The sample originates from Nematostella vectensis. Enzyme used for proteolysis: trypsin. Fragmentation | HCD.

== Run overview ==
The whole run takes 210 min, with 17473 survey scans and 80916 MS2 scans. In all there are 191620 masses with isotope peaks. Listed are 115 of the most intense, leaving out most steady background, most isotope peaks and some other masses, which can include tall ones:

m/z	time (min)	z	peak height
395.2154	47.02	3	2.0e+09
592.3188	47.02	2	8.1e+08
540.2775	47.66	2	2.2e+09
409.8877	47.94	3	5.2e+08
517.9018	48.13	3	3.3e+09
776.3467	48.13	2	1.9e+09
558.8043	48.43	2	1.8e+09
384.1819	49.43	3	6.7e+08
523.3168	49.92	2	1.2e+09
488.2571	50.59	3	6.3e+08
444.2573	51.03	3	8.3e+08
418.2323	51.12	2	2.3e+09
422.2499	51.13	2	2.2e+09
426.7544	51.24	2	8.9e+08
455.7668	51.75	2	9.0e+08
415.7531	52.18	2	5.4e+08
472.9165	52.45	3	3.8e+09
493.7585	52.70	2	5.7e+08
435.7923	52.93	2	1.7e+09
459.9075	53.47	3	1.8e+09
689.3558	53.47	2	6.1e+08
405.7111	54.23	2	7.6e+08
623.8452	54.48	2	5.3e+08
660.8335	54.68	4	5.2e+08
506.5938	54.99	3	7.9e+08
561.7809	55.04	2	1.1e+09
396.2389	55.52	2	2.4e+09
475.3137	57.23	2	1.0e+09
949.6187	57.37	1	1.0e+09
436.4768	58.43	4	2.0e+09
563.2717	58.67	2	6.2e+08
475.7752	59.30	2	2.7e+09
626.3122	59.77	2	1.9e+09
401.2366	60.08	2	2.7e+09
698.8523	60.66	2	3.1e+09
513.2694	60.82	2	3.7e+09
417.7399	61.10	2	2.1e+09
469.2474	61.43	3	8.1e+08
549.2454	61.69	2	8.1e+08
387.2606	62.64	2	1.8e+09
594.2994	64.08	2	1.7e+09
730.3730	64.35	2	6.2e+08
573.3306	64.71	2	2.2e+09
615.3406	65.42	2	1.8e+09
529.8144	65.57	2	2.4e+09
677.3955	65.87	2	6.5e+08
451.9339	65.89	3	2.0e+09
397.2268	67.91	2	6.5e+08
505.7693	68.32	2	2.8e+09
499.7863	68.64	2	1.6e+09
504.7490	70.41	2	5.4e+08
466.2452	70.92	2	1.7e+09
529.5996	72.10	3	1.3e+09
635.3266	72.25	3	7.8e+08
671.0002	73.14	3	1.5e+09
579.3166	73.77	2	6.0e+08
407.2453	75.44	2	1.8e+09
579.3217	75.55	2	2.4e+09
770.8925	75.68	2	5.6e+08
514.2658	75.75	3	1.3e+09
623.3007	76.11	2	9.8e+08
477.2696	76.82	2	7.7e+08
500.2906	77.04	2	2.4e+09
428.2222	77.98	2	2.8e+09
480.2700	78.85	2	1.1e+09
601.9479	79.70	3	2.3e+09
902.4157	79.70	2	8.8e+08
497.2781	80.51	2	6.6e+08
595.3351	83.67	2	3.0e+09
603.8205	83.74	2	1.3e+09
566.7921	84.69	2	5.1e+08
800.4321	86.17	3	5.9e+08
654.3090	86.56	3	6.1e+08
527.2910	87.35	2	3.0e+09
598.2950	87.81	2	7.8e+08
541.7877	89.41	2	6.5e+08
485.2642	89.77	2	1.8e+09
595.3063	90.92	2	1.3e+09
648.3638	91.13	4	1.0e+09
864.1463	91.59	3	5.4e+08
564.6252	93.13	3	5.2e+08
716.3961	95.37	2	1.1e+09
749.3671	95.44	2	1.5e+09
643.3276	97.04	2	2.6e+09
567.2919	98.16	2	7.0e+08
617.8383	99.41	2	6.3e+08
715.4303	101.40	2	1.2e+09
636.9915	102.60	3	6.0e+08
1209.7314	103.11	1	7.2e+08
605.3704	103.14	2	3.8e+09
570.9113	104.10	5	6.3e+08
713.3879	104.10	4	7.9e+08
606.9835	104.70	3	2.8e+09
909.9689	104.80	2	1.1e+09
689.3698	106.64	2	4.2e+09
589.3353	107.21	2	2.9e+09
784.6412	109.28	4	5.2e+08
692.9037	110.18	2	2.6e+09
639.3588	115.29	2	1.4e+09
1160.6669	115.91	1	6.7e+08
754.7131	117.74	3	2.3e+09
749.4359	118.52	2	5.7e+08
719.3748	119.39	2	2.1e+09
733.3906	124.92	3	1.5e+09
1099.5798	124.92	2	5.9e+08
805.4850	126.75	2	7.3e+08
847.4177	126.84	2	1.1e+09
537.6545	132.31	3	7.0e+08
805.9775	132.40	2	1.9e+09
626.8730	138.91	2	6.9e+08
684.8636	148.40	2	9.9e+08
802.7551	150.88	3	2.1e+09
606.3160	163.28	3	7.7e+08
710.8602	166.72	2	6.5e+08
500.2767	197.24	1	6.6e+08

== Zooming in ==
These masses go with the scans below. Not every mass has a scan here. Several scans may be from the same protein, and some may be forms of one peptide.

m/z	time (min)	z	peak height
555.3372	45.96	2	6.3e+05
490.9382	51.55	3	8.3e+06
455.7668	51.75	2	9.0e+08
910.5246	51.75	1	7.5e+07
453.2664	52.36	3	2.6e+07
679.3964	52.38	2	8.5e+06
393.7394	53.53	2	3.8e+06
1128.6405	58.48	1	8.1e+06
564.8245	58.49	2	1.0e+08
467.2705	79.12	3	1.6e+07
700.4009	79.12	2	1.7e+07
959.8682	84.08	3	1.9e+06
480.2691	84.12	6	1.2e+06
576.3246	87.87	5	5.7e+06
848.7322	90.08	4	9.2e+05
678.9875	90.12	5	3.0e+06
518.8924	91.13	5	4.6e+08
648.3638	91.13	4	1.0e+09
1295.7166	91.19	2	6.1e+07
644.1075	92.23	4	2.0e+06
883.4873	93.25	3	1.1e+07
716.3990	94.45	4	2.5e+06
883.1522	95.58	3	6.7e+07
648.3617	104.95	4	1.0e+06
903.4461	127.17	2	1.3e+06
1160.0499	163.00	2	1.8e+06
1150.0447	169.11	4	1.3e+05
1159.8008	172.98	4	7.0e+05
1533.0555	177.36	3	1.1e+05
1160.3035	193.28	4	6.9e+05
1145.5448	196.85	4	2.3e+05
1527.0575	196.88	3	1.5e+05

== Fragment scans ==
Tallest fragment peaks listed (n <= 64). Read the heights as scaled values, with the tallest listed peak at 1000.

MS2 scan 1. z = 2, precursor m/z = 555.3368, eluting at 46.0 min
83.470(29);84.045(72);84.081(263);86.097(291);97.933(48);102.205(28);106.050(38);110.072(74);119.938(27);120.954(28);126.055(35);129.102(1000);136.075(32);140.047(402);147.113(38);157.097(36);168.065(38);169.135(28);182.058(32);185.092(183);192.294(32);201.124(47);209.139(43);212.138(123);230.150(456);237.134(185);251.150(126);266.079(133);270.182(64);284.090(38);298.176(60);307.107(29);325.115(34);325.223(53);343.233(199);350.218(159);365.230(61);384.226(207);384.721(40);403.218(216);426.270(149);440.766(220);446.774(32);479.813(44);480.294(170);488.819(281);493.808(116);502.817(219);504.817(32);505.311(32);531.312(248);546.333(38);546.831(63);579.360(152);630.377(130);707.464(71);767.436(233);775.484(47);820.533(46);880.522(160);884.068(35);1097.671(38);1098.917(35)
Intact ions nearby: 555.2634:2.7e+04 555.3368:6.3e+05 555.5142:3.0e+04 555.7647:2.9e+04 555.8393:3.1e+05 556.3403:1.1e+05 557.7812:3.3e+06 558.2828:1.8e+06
Leading candidate: TKLHVKPSIS, very high
Source protein: Vitellogenin (NEMVEDRAFT_v1g205229, A7S177)
Annotation: 84.081 -> Imm-K-NH3, 86.097 -> Imm-L/I, 106.050 -> y1, 110.072 -> Imm-H, 157.097 -> internal PS-CO, 185.092 -> internal PS, 201.124 -> y2-H2O, 209.139 -> internal HV-CO, 212.138 -> b2-H2O, 230.150 -> b2, 237.134 -> internal HV, 251.150 -> internal LH, 298.176 -> internal PSI, 325.223 -> b3-H2O, 343.233 -> b3, 350.218 -> internal LHV, 365.230 -> internal HVK, 384.226 -> y7++, 403.218 -> y4, 426.270 -> internal KPSI, 440.766 -> y8++, 480.294 -> b4, 493.808 -> b9-H2O++, 502.817 -> b9++, 504.817 -> y9++, 531.312 -> y5, 546.333 -> prec-H2O++, 546.831 -> prec-NH3++, 579.360 -> b5, 630.377 -> y6, 707.464 -> b6, 767.436 -> y7, 880.522 -> y8

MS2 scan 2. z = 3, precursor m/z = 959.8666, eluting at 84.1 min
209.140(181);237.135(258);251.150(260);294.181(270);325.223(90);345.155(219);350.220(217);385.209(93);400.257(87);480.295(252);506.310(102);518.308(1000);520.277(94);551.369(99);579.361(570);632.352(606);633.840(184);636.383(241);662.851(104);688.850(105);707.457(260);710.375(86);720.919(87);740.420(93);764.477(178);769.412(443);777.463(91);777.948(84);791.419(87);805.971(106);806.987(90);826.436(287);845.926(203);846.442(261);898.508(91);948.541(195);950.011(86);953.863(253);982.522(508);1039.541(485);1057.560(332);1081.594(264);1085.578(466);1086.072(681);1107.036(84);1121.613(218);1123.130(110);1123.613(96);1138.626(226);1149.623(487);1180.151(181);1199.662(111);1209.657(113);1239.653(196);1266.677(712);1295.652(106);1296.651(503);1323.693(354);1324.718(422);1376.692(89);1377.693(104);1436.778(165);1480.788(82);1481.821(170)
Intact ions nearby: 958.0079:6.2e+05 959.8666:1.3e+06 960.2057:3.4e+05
Leading candidate: no reliable match

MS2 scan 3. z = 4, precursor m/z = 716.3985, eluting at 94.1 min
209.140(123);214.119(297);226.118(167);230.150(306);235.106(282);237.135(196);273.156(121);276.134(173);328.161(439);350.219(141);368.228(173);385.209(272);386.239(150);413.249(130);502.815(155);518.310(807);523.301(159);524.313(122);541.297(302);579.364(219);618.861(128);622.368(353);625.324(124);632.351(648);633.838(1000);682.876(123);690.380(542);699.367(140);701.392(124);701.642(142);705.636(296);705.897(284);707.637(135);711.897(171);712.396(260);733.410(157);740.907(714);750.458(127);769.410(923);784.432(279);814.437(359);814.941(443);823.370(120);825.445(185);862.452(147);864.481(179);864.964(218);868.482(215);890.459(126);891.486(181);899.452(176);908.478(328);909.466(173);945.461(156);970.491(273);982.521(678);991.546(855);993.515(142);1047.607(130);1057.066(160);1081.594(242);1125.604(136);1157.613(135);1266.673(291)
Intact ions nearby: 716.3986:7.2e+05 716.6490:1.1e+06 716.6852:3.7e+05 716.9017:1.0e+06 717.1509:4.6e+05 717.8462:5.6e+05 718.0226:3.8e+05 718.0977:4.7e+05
Leading candidate: [Carbamyl]-TKLHVKPSISTFTLGQVNVHNPFVR, moderate or TK[Carbamyl]LHVKPSISTFTLGQVNVHNPFVR, very low
Too few site-determining ions to place the modification firmly.
Source protein: Vitellogenin (NEMVEDRAFT_v1g205229, A7S177)
Annotation (best match): 209.140 -> internal HV-CO, 214.119 -> internal VN, 237.135 -> internal HV, 273.156 -> b2, 350.219 -> internal LHV, 368.228 -> b3-H2O, 385.209 -> y6++, 386.239 -> b3, 518.310 -> y4, 523.301 -> b4, 524.313 -> b9++, 541.297 -> y9++, 622.368 -> b5, 625.324 -> y11-NH3++, 632.351 -> y5, 633.838 -> y11++, 682.876 -> b12-H2O++, 690.380 -> y12++, 711.897 -> prec-H2O++++, 733.410 -> b13-H2O++, 740.907 -> y13++, 750.458 -> b6, 769.410 -> y6, 814.437 -> y14++, 814.941 -> y14++ isotope, 864.964 -> y15++, 868.482 -> y7, 891.486 -> b16++, 908.478 -> y16++, 982.521 -> y8, 1057.066 -> y19++, 1081.594 -> y9, 1266.673 -> y11

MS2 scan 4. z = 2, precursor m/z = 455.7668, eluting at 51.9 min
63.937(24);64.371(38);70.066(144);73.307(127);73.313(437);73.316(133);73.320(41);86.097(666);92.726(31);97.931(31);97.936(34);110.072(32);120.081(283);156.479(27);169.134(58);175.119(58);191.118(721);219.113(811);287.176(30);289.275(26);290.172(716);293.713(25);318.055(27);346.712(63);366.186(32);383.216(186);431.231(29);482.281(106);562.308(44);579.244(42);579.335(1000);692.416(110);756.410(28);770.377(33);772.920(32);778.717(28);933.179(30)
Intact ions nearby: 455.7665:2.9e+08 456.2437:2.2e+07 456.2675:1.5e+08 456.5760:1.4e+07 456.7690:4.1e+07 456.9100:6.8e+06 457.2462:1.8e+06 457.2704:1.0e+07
Leading candidate: AFLPVHAR, very high
Source protein: Vitellogenin (NEMVEDRAFT_v1g205229, A7S177)
Annotation: 70.066 -> Imm-P, 86.097 -> Imm-L/I, 110.072 -> Imm-H, 120.081 -> Imm-F, 175.119 -> y1, 191.118 -> a2, 219.113 -> b2, 290.172 -> y5++, 346.712 -> y6++, 366.186 -> y3-NH3, 383.216 -> y3, 482.281 -> y4, 562.308 -> y5-NH3, 579.335 -> y5, 692.416 -> y6

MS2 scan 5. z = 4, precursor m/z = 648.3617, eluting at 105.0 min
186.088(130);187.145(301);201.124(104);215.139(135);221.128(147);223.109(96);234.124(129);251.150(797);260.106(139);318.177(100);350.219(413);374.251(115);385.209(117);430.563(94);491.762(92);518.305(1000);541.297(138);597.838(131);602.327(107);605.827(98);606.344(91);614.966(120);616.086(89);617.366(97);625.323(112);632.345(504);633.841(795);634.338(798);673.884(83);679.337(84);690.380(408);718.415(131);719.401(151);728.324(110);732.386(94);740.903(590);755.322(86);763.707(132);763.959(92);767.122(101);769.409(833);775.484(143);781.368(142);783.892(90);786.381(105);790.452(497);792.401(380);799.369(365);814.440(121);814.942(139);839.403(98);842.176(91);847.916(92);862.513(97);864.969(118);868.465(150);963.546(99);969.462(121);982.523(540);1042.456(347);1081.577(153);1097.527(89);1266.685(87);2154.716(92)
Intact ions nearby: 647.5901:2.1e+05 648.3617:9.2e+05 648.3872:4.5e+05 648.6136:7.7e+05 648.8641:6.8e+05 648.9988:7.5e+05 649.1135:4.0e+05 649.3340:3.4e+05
Leading candidate: LHVKPSISTFTLGQVNVHNPFVR, very high
Source protein: Vitellogenin (NEMVEDRAFT_v1g205229, A7S177)
Annotation: 186.088 -> internal GQ, 187.145 -> internal TL-CO, 201.124 -> internal SI, 215.139 -> internal TL, 251.150 -> b2, 350.219 -> b3, 385.209 -> y6++, 491.762 -> y8++, 518.305 -> y4, 541.297 -> y9++, 597.838 -> b11-NH3++, 606.344 -> b11++, 625.323 -> y11-NH3++, 632.345 -> y5, 633.841 -> y11++, 634.338 -> y11++ isotope, 690.380 -> y12++, 732.386 -> y13-NH3++, 740.903 -> y13++, 769.409 -> y6, 775.484 -> b7, 814.440 -> y14++, 814.942 -> y14++ isotope, 862.513 -> b8, 864.969 -> y15++, 868.465 -> y7, 963.546 -> b9, 982.523 -> y8, 1081.577 -> y9, 1266.685 -> y11

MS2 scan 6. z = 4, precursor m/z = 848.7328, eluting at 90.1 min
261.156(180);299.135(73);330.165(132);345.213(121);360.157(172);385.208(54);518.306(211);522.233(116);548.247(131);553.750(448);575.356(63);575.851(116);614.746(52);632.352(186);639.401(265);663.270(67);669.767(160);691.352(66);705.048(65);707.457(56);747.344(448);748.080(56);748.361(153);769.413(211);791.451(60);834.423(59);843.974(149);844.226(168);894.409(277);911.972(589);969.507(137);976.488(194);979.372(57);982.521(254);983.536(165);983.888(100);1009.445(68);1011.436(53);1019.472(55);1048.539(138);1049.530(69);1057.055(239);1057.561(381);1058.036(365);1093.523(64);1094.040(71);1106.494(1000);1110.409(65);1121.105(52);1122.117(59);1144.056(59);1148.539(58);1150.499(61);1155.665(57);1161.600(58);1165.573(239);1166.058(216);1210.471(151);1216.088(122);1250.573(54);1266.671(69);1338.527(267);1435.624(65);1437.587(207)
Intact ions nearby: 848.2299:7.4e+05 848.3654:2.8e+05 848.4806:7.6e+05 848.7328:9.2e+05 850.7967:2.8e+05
Leading candidate: LDTLKTKLHVKPSISTFTLGQVNVHNPFVR as its M+2 isotope, high
Source protein: Vitellogenin (NEMVEDRAFT_v1g205229, A7S177)
Annotation: 330.165 -> b3, 385.208 -> y6++, 518.306 -> y4, 575.356 -> b10++, 632.352 -> y5, 639.401 -> b11++, 705.048 -> y19+++, 769.413 -> y6, 843.974 -> prec-NH3++++, 844.226 -> prec-NH3++++ isotope, 982.521 -> y8, 1048.539 -> y19-NH3++, 1057.055 -> y19++, 1057.561 -> y19++ isotope, 1121.105 -> y20++, 1266.671 -> y11

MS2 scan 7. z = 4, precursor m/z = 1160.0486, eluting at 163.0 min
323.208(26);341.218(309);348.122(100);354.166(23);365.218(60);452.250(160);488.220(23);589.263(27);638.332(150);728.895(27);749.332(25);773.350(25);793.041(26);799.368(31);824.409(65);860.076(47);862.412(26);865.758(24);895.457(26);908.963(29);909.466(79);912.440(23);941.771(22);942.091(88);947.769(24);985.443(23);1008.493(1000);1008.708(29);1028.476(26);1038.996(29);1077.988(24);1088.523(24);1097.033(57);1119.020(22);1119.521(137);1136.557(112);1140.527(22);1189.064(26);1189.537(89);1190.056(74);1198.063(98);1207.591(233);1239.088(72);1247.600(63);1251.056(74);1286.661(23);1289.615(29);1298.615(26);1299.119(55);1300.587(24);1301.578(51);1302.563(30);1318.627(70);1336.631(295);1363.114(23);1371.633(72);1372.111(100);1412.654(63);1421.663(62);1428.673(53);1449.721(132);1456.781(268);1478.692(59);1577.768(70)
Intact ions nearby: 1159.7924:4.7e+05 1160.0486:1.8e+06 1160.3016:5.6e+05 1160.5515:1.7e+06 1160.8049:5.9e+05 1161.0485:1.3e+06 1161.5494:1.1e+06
Leading candidate: unassigned

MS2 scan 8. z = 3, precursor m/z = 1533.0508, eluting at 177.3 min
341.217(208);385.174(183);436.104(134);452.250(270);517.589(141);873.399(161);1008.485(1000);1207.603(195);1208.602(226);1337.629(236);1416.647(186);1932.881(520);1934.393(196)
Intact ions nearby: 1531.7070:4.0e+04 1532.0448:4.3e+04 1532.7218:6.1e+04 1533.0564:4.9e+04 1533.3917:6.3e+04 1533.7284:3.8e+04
Leading candidate: QLVPTM[Oxidation]C[Carbamidomethyl]GMPLN[Deamidated]MHLISSMVSDVTMDLQIEAQPSWWSFAK as its M+1 isotope, very low or QLVPTMC[Carbamidomethyl]GM[Oxidation]PLNMHLISSMVSDVTMDLQIEAQPSWWSFAK as its M+2 isotope, very low or QLVPTM[Oxidation]C[Carbamidomethyl]GMPLNMHLISSMVSDVTMDLQIEAQPSWWSFAK as its M+2 isotope, very low or QLVPTMC[Carbamidomethyl]GMPLNMHLISSMVSDVTM[Oxidation]DLQIEAQPSWWSFAK as its M+2 isotope, very low
Source protein: Vitellogenin (NEMVEDRAFT_v1g205229, A7S177), if the peptide is right
Annotation (best match): 341.217 -> b3, 452.250 -> y4, 1008.485 -> y8, 1207.603 -> y10, 1208.602 -> y10 isotope

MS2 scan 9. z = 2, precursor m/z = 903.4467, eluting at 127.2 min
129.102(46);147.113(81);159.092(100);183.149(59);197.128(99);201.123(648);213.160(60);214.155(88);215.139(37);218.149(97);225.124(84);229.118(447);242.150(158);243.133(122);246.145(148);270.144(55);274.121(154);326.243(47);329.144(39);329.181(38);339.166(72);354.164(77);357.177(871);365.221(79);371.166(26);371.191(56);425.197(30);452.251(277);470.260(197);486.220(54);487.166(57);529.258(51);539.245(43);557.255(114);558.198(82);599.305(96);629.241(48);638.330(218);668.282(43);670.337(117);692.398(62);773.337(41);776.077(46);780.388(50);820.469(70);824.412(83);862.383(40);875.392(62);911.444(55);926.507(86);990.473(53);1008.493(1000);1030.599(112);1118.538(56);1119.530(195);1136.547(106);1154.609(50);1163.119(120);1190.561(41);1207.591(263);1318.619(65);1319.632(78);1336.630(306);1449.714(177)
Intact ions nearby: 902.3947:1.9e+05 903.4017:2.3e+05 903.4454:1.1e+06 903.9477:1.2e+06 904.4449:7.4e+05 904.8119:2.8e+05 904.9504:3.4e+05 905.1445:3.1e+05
Leading candidate: DLQIEAQPSWWSFAK, very high
Source protein: Vitellogenin (NEMVEDRAFT_v1g205229, A7S177)
Annotation: 129.102 -> y1-H2O, 147.113 -> y1, 159.092 -> Imm-W, 201.123 -> a2, 214.155 -> internal LQ-CO, 215.139 -> internal IE-CO, 218.149 -> y2, 225.124 -> internal IE-H2O, 229.118 -> b2, 242.150 -> internal LQ, 243.133 -> internal IE, 274.121 -> internal SW, 329.144 -> internal EAQ, 329.181 -> a3, 339.166 -> b3-H2O, 357.177 -> b3, 365.221 -> y3, 371.191 -> internal QIE, 452.251 -> y4, 470.260 -> b4, 557.255 -> internal PSWW, 599.305 -> b5, 638.330 -> y5, 670.337 -> b6, 780.388 -> b7-H2O, 824.412 -> y6, 911.444 -> y7, 1008.493 -> y8, 1118.538 -> y9-H2O, 1119.530 -> y9-NH3, 1136.547 -> y9, 1190.561 -> y10-NH3, 1207.591 -> y10, 1318.619 -> y11-H2O, 1319.632 -> y11-H2O isotope, 1336.630 -> y11, 1449.714 -> y12

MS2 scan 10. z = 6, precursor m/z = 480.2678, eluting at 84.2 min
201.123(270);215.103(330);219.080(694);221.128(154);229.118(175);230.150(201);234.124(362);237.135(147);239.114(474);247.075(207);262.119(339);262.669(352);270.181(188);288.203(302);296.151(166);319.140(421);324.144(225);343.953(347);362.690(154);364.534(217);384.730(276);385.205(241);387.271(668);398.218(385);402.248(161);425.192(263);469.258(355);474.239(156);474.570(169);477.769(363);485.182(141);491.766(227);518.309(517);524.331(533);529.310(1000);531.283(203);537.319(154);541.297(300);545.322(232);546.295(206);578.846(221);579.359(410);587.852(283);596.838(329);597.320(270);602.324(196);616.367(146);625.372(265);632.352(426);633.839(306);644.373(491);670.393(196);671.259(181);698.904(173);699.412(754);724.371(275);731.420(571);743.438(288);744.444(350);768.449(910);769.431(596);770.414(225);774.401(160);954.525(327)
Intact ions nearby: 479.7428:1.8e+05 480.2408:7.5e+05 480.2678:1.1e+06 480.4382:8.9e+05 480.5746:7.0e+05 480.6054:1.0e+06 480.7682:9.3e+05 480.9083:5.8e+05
Leading candidate: TKLHVK[Carbamidomethyl]PSISTFTLGQVNVHNPFVR, very low or TKLH[Carbamidomethyl]VKPSISTFTLGQVNVHNPFVR, very low
Too few site-determining ions to place the modification firmly.
Source protein: Vitellogenin (NEMVEDRAFT_v1g205229, A7S177), if the peptide is right
Annotation (best match): 230.150 -> b2, 385.205 -> y6++, 491.766 -> y8++, 518.309 -> y4, 541.297 -> y9++, 579.359 -> b5, 616.367 -> b11-H2O++, 625.372 -> b11++, 632.352 -> y5, 633.839 -> y11++, 698.904 -> b12++

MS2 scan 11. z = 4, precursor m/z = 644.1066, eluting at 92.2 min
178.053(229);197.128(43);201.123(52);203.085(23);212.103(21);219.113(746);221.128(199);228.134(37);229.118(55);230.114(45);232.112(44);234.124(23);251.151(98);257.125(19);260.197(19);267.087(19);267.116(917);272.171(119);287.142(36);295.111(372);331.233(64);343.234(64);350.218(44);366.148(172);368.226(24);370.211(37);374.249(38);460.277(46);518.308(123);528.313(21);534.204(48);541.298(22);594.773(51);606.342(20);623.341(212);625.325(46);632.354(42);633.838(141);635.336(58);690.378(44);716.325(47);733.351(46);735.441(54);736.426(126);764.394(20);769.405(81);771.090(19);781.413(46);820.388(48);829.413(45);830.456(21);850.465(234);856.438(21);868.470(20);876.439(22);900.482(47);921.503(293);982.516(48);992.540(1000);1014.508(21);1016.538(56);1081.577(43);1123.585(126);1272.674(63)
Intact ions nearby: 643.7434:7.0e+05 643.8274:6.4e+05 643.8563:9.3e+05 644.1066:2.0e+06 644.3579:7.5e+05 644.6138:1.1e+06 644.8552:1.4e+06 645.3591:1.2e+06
Leading candidate: LHVKPSISTFTLGQ[Ammonia-loss]VNVHNPFVR, very low
Source protein: Vitellogenin (NEMVEDRAFT_v1g205229, A7S177), if the peptide is right
Annotation: 251.151 -> b2, 350.218 -> b3, 518.308 -> y4, 541.298 -> y9++, 606.342 -> b11++, 625.325 -> y11++, 632.354 -> y5, 769.405 -> y6, 856.438 -> y15++, 868.470 -> y7, 982.516 -> y8, 1081.577 -> y9

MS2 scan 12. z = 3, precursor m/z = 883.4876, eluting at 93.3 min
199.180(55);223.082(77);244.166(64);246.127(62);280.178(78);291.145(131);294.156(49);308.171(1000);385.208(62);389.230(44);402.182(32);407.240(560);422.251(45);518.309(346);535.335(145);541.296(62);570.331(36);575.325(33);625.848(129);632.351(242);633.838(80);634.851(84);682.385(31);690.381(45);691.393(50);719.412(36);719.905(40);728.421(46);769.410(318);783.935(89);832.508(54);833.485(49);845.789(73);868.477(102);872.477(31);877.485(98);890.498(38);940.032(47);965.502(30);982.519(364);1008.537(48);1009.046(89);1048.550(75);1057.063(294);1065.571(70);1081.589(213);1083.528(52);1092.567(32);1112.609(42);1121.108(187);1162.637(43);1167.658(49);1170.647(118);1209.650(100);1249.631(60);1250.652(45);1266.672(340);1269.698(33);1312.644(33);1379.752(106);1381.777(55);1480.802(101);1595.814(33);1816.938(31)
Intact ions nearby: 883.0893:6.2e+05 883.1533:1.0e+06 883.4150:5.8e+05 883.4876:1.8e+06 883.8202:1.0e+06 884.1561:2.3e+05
Leading candidate: unidentified

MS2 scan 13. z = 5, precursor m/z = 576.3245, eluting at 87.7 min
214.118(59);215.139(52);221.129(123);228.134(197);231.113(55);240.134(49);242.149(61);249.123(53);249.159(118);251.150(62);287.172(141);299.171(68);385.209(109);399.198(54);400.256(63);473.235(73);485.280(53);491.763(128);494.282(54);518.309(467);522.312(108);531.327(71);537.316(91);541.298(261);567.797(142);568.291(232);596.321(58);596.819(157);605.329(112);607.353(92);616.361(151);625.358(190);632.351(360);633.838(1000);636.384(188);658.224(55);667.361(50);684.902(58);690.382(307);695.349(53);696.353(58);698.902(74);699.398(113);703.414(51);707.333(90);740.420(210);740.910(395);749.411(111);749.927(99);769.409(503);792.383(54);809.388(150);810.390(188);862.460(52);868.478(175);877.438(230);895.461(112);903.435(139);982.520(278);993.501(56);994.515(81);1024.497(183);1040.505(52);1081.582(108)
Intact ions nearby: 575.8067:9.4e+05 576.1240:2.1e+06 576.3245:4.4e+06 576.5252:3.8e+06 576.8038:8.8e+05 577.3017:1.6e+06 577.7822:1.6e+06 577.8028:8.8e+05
Leading candidate: TK[Carboxymethyl]LHVKPSISTFTLGQVNVHNPFVR, very low or TKLHVK[Carboxymethyl]PSISTFTLGQVNVHNPFVR, very low
Too few site-determining ions to place the modification firmly.
Source protein: Vitellogenin (NEMVEDRAFT_v1g205229, A7S177), if the peptide is right
Annotation (best match): 214.118 -> internal VN, 215.139 -> internal TL, 221.129 -> internal TF-CO, 228.134 -> internal QV, 231.113 -> internal TF-H2O, 249.123 -> internal TF, 251.150 -> internal LH, 299.171 -> internal LGQ, 385.209 -> y6++, 399.198 -> internal GQVN, 491.763 -> y8++, 518.309 -> y4, 541.298 -> y9++, 596.819 -> y10-NH3++, 605.329 -> y10++, 632.351 -> y5, 633.838 -> y11++, 690.382 -> y12++, 699.398 -> b12++, 740.910 -> y13++, 749.411 -> b20+++, 769.409 -> y6, 868.478 -> y7, 982.520 -> y8, 1081.582 -> y9

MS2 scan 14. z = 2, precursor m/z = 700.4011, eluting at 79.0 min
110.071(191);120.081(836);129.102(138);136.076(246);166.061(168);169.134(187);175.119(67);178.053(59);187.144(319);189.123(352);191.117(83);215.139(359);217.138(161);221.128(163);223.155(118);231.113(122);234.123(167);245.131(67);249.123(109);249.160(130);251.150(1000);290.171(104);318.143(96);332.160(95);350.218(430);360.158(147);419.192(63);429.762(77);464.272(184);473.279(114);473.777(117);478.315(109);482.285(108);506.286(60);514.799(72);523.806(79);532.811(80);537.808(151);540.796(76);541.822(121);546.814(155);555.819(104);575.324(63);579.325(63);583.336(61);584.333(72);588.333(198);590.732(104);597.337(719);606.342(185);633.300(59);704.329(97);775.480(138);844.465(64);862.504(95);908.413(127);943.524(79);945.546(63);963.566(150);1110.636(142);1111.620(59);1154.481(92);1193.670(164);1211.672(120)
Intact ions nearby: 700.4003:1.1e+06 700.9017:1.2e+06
Compared with scan 5, this peptide measures about 1190.63 Da lighter. Shared peaks include that scan's b2, b3, b7, b8, b9 and b11++.
Leading candidate: LHVKPSISTFTLG, very high
Source protein: Vitellogenin (NEMVEDRAFT_v1g205229, A7S177)
Annotation: 110.071 -> Imm-H, 120.081 -> Imm-F, 187.144 -> internal TL-CO, 189.123 -> y2, 215.139 -> internal TL, 221.128 -> internal TF-CO, 223.155 -> a2, 231.113 -> internal TF-H2O, 249.123 -> internal TF, 251.150 -> b2, 290.171 -> y3, 350.218 -> b3, 473.279 -> b9-H2O++, 473.777 -> b9-NH3++, 478.315 -> b4, 482.285 -> b9++, 546.814 -> b10-H2O++, 555.819 -> b10++, 575.324 -> y11++, 597.337 -> b11-H2O++, 606.342 -> b11++, 775.480 -> b7, 862.504 -> b8, 945.546 -> b9-H2O, 963.566 -> b9, 1110.636 -> b10, 1193.670 -> b11-H2O, 1211.672 -> b11

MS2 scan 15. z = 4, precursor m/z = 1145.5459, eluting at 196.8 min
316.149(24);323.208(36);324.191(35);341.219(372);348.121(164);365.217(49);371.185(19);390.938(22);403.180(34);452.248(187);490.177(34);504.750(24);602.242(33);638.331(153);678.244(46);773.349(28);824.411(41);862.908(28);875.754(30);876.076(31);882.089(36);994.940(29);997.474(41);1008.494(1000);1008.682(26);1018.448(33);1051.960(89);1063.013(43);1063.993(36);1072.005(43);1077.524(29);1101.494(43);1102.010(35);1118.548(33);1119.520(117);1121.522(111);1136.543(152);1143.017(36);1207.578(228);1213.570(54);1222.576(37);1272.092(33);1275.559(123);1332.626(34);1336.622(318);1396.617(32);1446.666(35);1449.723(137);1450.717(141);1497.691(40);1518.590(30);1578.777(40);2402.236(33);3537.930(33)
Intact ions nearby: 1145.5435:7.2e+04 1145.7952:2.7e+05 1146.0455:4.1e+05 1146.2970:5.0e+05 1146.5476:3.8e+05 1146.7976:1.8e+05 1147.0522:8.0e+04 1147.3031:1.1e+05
Against scan 9, the neutral mass is about 2773.28 Da heavier. Shared peaks include scan 9's y4, y5, y6, y8, y9, y10, y11 and y12.
Leading candidate: QLVPTMC[Carbamidomethyl]GMPLNMHLISSMVSDVTMDLQIEAQPSWWSFAK, high
Source protein: Vitellogenin (NEMVEDRAFT_v1g205229, A7S177)
Annotation: 316.149 -> internal DVT, 323.208 -> b3-H2O, 324.191 -> b3-NH3, 341.219 -> b3, 348.121 -> internal TMD, 365.217 -> y3, 403.180 -> internal SDVT, 452.248 -> y4, 490.177 -> internal PTMC[Carbamidomethyl], 504.750 -> y8++, 638.331 -> y5, 678.244 -> internal PTMC[Carbamidomethyl]GM, 824.411 -> y6, 997.474 -> b18-NH3++, 1008.494 -> y8, 1018.448 -> b9, 1063.013 -> b19-NH3++, 1118.548 -> y9-H2O, 1119.520 -> y9-NH3, 1136.543 -> y9, 1207.578 -> y10, 1213.570 -> b22-NH3++, 1336.622 -> y11, 1446.666 -> y38+++, 1449.723 -> y12, 1450.717 -> y12 isotope

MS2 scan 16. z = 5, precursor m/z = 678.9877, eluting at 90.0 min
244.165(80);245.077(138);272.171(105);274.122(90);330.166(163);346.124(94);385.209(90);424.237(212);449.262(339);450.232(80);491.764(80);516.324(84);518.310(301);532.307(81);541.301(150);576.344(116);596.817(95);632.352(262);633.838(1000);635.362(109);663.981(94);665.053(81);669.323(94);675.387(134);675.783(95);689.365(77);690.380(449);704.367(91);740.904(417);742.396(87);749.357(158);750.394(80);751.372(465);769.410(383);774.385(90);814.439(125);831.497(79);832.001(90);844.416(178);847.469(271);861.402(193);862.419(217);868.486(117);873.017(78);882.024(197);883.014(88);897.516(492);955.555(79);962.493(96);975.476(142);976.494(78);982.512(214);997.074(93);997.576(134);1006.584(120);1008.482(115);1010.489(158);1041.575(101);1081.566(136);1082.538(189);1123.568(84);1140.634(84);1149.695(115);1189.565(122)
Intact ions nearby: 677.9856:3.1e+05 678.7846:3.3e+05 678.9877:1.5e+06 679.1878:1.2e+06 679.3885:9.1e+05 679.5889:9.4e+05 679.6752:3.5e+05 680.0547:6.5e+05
Leading candidate: LDTLKTKLHVKPSISTFTLGQVNVHNPFVR as its M+1 isotope, high
Source protein: Vitellogenin (NEMVEDRAFT_v1g205229, A7S177)
Annotation: 330.166 -> b3, 385.209 -> y6++, 491.764 -> y8++, 518.310 -> y4, 541.301 -> y9++, 596.817 -> y10-NH3++, 632.352 -> y5, 633.838 -> y11++, 675.387 -> prec-NH3^5, 690.380 -> y12++, 740.904 -> y13++, 769.410 -> y6, 814.439 -> y14++, 831.497 -> b15++, 832.001 -> b15++ isotope, 868.486 -> y7, 873.017 -> b16-H2O++, 882.024 -> b16++, 955.555 -> b17++, 982.512 -> y8, 997.074 -> b18-H2O++, 997.576 -> b18-NH3++, 1149.695 -> b10

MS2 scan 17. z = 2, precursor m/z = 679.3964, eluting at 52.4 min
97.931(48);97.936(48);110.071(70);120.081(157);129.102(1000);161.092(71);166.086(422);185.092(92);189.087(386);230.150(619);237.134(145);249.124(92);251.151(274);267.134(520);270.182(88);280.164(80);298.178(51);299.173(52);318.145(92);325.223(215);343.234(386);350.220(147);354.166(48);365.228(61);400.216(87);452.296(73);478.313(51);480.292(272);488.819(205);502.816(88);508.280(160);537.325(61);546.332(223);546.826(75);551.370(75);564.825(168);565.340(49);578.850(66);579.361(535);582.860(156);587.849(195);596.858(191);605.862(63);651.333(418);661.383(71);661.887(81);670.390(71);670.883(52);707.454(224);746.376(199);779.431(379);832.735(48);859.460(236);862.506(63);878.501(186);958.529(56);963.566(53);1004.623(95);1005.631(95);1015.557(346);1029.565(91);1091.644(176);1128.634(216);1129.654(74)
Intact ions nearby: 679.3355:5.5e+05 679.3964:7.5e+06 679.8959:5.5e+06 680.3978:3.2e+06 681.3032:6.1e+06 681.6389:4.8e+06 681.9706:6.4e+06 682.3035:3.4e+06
Against scan 1, the neutral mass is about 248.12 Da heavier. The peaks in common include that scan's b2, b3, b4, b5, b6 and b9++. Shifted by that mass: scan 1's y1 to 354.166 (y3 here), y4 to 651.333 (y6 here), y5 to 779.431 (y7 here), y6 to 878.501 (y8 here), y7 to 1015.557 (y9 here).
Leading candidate: TKLHVKPSISTF, very high
Source protein: Vitellogenin (NEMVEDRAFT_v1g205229, A7S177)
Annotation: 110.071 -> Imm-H, 120.081 -> Imm-F, 161.092 -> internal ST-CO, 166.086 -> y1, 185.092 -> internal PS, 189.087 -> internal ST, 230.150 -> b2, 237.134 -> internal HV, 249.124 -> y2-H2O, 251.151 -> internal LH, 267.134 -> y2, 280.164 -> internal PSI-H2O, 298.178 -> internal PSI, 325.223 -> b3-H2O, 343.234 -> b3, 350.220 -> internal LHV, 354.166 -> y3, 365.228 -> internal HVK, 452.296 -> a4, 478.313 -> internal KLHV, 480.292 -> b4, 502.816 -> b9++, 508.280 -> y9++, 537.325 -> b10-H2O++, 546.332 -> b10++, 551.370 -> a5, 564.825 -> y10++, 579.361 -> b5, 587.849 -> b11-H2O++, 596.858 -> b11++, 651.333 -> y6, 670.390 -> prec-H2O++, 670.883 -> prec-NH3++, 707.454 -> b6, 779.431 -> y7, 878.501 -> y8, 1004.623 -> b9, 1005.631 -> b9 isotope, 1015.557 -> y9, 1128.634 -> y10

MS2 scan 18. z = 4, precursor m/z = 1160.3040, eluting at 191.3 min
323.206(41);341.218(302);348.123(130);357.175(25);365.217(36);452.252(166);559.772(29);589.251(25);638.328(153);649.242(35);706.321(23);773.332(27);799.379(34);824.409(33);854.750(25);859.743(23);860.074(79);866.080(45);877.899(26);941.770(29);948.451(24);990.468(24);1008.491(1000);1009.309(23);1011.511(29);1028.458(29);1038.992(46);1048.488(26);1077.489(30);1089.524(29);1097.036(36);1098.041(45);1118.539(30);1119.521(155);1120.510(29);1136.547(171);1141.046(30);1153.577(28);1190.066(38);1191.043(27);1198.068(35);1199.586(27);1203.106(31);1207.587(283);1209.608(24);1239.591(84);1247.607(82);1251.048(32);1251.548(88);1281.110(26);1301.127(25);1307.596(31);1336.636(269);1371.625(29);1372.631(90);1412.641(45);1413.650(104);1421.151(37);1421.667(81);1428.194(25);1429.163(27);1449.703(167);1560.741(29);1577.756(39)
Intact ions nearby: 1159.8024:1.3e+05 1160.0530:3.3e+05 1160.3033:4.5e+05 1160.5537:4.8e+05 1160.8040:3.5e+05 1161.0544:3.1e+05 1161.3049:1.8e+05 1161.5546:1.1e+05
Leading candidate: none found

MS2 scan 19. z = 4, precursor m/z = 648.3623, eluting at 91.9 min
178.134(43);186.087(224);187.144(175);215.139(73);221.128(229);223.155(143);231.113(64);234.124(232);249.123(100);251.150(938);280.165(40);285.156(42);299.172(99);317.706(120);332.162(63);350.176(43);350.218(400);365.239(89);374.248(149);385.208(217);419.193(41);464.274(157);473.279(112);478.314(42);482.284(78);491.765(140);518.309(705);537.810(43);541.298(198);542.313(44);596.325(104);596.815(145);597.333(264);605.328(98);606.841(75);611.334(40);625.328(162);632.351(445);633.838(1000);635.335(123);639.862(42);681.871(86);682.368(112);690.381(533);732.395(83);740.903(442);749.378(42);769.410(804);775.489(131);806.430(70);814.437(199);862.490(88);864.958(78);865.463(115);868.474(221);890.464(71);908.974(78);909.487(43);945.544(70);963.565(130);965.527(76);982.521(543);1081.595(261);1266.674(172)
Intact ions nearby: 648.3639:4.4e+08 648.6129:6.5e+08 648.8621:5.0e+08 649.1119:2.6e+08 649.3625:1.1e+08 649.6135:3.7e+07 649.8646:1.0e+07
Same precursor as scan 5, but 13 min earlier. The peaks in common include that scan's y9, y9++, y11, y11++, y12++, y13++, y14++ and y15++.
Leading candidate: LHVKPSISTFTLGQVNVHNPFVR, very high
Source protein: Vitellogenin (NEMVEDRAFT_v1g205229, A7S177)
Annotation: 186.087 -> internal GQ, 187.144 -> internal TL-CO, 215.139 -> internal TL, 221.128 -> internal TF-CO, 223.155 -> a2, 231.113 -> internal TF-H2O, 249.123 -> internal TF, 251.150 -> b2, 285.156 -> internal GQV, 299.172 -> internal LGQ, 350.218 -> b3, 385.208 -> y6++, 473.279 -> b9-H2O++, 478.314 -> b4, 482.284 -> b9++, 491.765 -> y8++, 518.309 -> y4, 541.298 -> y9++, 596.815 -> y10-NH3++, 597.333 -> b11-H2O++, 605.328 -> y10++, 625.328 -> y11-NH3++, 632.351 -> y5, 633.838 -> y11++, 681.871 -> y12-NH3++, 682.368 -> y12-NH3++ isotope, 690.381 -> y12++, 732.395 -> y13-NH3++, 740.903 -> y13++, 769.410 -> y6, 775.489 -> b7, 814.437 -> y14++, 864.958 -> y15++, 865.463 -> y15++ isotope, 868.474 -> y7, 945.544 -> b9-H2O, 963.565 -> b9, 982.521 -> y8, 1081.595 -> y9, 1266.674 -> y11

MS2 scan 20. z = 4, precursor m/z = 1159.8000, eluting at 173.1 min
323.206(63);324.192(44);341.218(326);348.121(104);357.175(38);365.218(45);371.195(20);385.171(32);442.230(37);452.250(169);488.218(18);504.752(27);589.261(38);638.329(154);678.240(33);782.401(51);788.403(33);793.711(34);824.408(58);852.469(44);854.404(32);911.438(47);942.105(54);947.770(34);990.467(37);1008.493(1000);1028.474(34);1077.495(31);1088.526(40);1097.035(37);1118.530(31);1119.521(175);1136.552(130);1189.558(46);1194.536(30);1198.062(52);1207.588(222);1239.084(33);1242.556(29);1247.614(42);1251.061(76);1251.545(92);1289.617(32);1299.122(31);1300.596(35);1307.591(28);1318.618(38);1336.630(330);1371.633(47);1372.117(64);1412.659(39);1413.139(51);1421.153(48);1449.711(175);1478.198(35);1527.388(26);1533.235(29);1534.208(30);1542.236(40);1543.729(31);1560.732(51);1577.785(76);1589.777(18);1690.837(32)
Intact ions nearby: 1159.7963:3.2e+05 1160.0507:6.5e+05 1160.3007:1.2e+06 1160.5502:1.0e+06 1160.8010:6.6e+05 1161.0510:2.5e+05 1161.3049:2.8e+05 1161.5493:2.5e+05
Leading candidate: none found

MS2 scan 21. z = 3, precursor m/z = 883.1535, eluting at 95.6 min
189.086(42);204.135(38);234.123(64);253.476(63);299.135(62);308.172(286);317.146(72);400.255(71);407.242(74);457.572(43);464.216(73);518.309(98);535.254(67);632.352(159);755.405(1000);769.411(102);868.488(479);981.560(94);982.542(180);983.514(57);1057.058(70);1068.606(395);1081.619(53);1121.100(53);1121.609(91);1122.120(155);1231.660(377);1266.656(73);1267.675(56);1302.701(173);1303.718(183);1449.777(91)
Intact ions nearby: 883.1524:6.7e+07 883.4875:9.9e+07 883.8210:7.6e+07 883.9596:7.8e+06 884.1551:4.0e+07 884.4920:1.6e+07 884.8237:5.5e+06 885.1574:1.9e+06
Leading candidate: LH[Carbamidomethyl]VKPSISTFTLGQVNVHNPFVR, very low or [Carbamidomethyl]-LHVKPSISTFTLGQVNVHNPFVR, very low
Too few site-determining ions to place the modification firmly.
Source protein: Vitellogenin (NEMVEDRAFT_v1g205229, A7S177), if the peptide is right
Annotation (best match): 308.172 -> b2, 407.242 -> b3, 518.309 -> y4, 632.352 -> y5, 769.411 -> y6, 868.488 -> y7, 1057.058 -> y19++, 1121.100 -> y20++, 1121.609 -> y20++ isotope, 1122.120 -> y20++ 2nd isotope, 1266.656 -> y11, 1267.675 -> y22++

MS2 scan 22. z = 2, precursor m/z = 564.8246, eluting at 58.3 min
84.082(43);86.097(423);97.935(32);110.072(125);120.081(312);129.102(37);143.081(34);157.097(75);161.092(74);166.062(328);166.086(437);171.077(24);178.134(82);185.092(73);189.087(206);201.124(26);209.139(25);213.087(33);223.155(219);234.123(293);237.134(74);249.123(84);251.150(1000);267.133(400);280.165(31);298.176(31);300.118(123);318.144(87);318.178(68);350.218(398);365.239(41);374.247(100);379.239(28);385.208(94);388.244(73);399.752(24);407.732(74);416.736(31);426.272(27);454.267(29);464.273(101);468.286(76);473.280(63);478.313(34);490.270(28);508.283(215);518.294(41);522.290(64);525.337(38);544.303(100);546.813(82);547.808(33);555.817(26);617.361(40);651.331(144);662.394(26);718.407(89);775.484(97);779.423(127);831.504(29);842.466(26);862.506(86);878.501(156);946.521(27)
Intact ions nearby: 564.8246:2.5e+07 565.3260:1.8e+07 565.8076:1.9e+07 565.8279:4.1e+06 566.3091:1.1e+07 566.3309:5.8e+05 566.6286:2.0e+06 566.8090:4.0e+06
Compared with scan 17, the neutral mass is about 229.14 Da lighter. Shared peaks include that scan's y1, y2, y6, y7, y8 and y9++. Moved by the same mass, divided by the ion's charge: scan 17's b4 to 251.150 (b2 here), b5 to 350.218 (b3 here), b6 to 478.313 (b4 here), b9 to 775.484 (b7 here), b9++ to 388.244 (b7++ here).
Leading candidate: LHVKPSISTF, very high
Source protein: Vitellogenin (NEMVEDRAFT_v1g205229, A7S177)
Annotation: 84.082 -> Imm-K-NH3, 86.097 -> Imm-L/I, 110.072 -> Imm-H, 120.081 -> Imm-F, 157.097 -> internal PS-CO, 161.092 -> internal ST-CO, 166.086 -> y1, 171.077 -> internal ST-H2O, 185.092 -> internal PS, 189.087 -> internal ST, 201.124 -> internal SI, 209.139 -> internal HV-CO, 223.155 -> a2, 237.134 -> internal HV, 249.123 -> y2-H2O, 251.150 -> b2, 267.133 -> y2, 280.165 -> internal PSI-H2O, 298.176 -> internal PSI, 350.218 -> b3, 379.239 -> b7-H2O++, 385.208 -> internal PSIS, 388.244 -> b7++, 426.272 -> internal KPSI, 473.280 -> b9-H2O++, 478.313 -> b4, 508.283 -> y9++, 555.817 -> prec-H2O++, 651.331 -> y6, 662.394 -> b6, 775.484 -> b7, 779.423 -> y7, 862.506 -> b8, 878.501 -> y8, 946.521 -> b9-NH3

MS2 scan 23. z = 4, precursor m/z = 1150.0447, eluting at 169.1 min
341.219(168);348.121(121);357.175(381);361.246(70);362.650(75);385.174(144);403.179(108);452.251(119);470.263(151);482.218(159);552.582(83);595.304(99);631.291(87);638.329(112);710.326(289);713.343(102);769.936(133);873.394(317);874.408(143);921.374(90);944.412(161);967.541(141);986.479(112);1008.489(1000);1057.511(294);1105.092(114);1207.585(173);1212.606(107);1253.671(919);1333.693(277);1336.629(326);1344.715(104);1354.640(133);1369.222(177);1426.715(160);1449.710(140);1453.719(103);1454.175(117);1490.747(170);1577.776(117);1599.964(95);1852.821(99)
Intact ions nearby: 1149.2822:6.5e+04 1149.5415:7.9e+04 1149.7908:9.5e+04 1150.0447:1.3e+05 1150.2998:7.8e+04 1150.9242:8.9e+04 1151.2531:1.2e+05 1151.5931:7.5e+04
Leading candidate: QLVPTM[Oxidation]C[Carbamidomethyl]GMPLNMHLISSMVSDVTMDLQIEAQPSWWSFAK as its M+2 isotope, very low or QLVPTMC[Carbamidomethyl]GMPLNMHLISSMVSDVTM[Oxidation]DLQIEAQPSWWSFAK as its M+2 isotope, very low or QLVPTMC[Carbamidomethyl]GMPLNMHLISSM[Oxidation]VSDVTMDLQIEAQPSWWSFAK as its M+2 isotope, very low or QLVPTMC[Carbamidomethyl]GMPLNM[Oxidation]HLISSMVSDVTMDLQIEAQPSWWSFAK as its M+2 isotope, very low
Too few site-determining ions to place the modification firmly.
Source protein: Vitellogenin (NEMVEDRAFT_v1g205229, A7S177), if the peptide is right
Annotation (best match): 341.219 -> b3, 348.121 -> internal TMD, 357.175 -> internal DLQ, 403.179 -> internal SDVT, 452.251 -> y4, 470.263 -> internal DLQI, 638.329 -> y5, 1008.489 -> y8, 1207.585 -> y10, 1336.629 -> y11, 1449.710 -> y12, 1577.776 -> y13

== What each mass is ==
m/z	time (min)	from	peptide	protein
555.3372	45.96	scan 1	TKLHVKPSIS	Vitellogenin (A7S177)
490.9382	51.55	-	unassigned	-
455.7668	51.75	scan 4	AFLPVHAR	Vitellogenin (A7S177)
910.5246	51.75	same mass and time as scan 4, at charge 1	AFLPVHAR	Vitellogenin (A7S177)
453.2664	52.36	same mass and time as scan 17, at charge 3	TKLHVKPSISTF	Vitellogenin (A7S177)
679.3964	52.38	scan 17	TKLHVKPSISTF	Vitellogenin (A7S177)
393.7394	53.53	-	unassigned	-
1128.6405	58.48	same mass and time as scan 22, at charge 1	LHVKPSISTF	Vitellogenin (A7S177)
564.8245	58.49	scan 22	LHVKPSISTF	Vitellogenin (A7S177)
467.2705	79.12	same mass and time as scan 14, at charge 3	LHVKPSISTFTLG	Vitellogenin (A7S177)
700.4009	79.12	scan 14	LHVKPSISTFTLG	Vitellogenin (A7S177)
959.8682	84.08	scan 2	unassigned	-
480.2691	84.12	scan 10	TKLHVK[Carbamidomethyl]PSISTFTLGQVNVHNPFVR (only a guess)	Vitellogenin (A7S177), if the peptide is right
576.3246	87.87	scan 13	TK[Carboxymethyl]LHVKPSISTFTLGQVNVHNPFVR (only a guess)	Vitellogenin (A7S177), if the peptide is right
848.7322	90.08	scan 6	LDTLKTKLHVKPSISTFTLGQVNVHNPFVR as its M+2 isotope	Vitellogenin (A7S177)
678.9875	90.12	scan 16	LDTLKTKLHVKPSISTFTLGQVNVHNPFVR as its M+1 isotope	Vitellogenin (A7S177)
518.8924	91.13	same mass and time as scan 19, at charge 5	LHVKPSISTFTLGQVNVHNPFVR	Vitellogenin (A7S177)
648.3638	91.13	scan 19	LHVKPSISTFTLGQVNVHNPFVR	Vitellogenin (A7S177)
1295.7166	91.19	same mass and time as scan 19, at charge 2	LHVKPSISTFTLGQVNVHNPFVR	Vitellogenin (A7S177)
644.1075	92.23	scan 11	LHVKPSISTFTLGQ[Ammonia-loss]VNVHNPFVR (only a guess)	Vitellogenin (A7S177), if the peptide is right
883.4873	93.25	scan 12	unassigned	-
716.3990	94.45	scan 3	[Carbamyl]-TKLHVKPSISTFTLGQVNVHNPFVR (site uncertain)	Vitellogenin (A7S177)
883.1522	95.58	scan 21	LH[Carbamidomethyl]VKPSISTFTLGQVNVHNPFVR (only a guess)	Vitellogenin (A7S177), if the peptide is right
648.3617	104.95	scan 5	LHVKPSISTFTLGQVNVHNPFVR	Vitellogenin (A7S177)
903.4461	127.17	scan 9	DLQIEAQPSWWSFAK	Vitellogenin (A7S177)
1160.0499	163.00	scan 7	unassigned	-
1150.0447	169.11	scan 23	QLVPTM[Oxidation]C[Carbamidomethyl]GMPLNMHLISSMVSDVTMDLQIEAQPSWWSFAK as its M+2 isotope (only a guess)	Vitellogenin (A7S177), if the peptide is right
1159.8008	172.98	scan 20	unassigned	-
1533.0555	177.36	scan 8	QLVPTM[Oxidation]C[Carbamidomethyl]GMPLN[Deamidated]MHLISSMVSDVTMDLQIEAQPSWWSFAK as its M+1 isotope (only a guess)	Vitellogenin (A7S177), if the peptide is right
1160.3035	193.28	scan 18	unassigned	-
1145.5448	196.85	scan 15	QLVPTMC[Carbamidomethyl]GMPLNMHLISSMVSDVTMDLQIEAQPSWWSFAK	Vitellogenin (A7S177)
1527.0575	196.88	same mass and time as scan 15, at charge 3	QLVPTMC[Carbamidomethyl]GMPLNMHLISSMVSDVTMDLQIEAQPSWWSFAK	Vitellogenin (A7S177)

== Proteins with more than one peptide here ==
- Scans 1, 3, 4, 5, 6, 9, 14, 15, 16, 17, 19 and 22: 10 peptides of Vitellogenin (NEMVEDRAFT_v1g205229, A7S177). These scans cover residues 901-978 of its 1488 residues. Scans 8, 10, 11, 13, 21 and 23 may belong here too.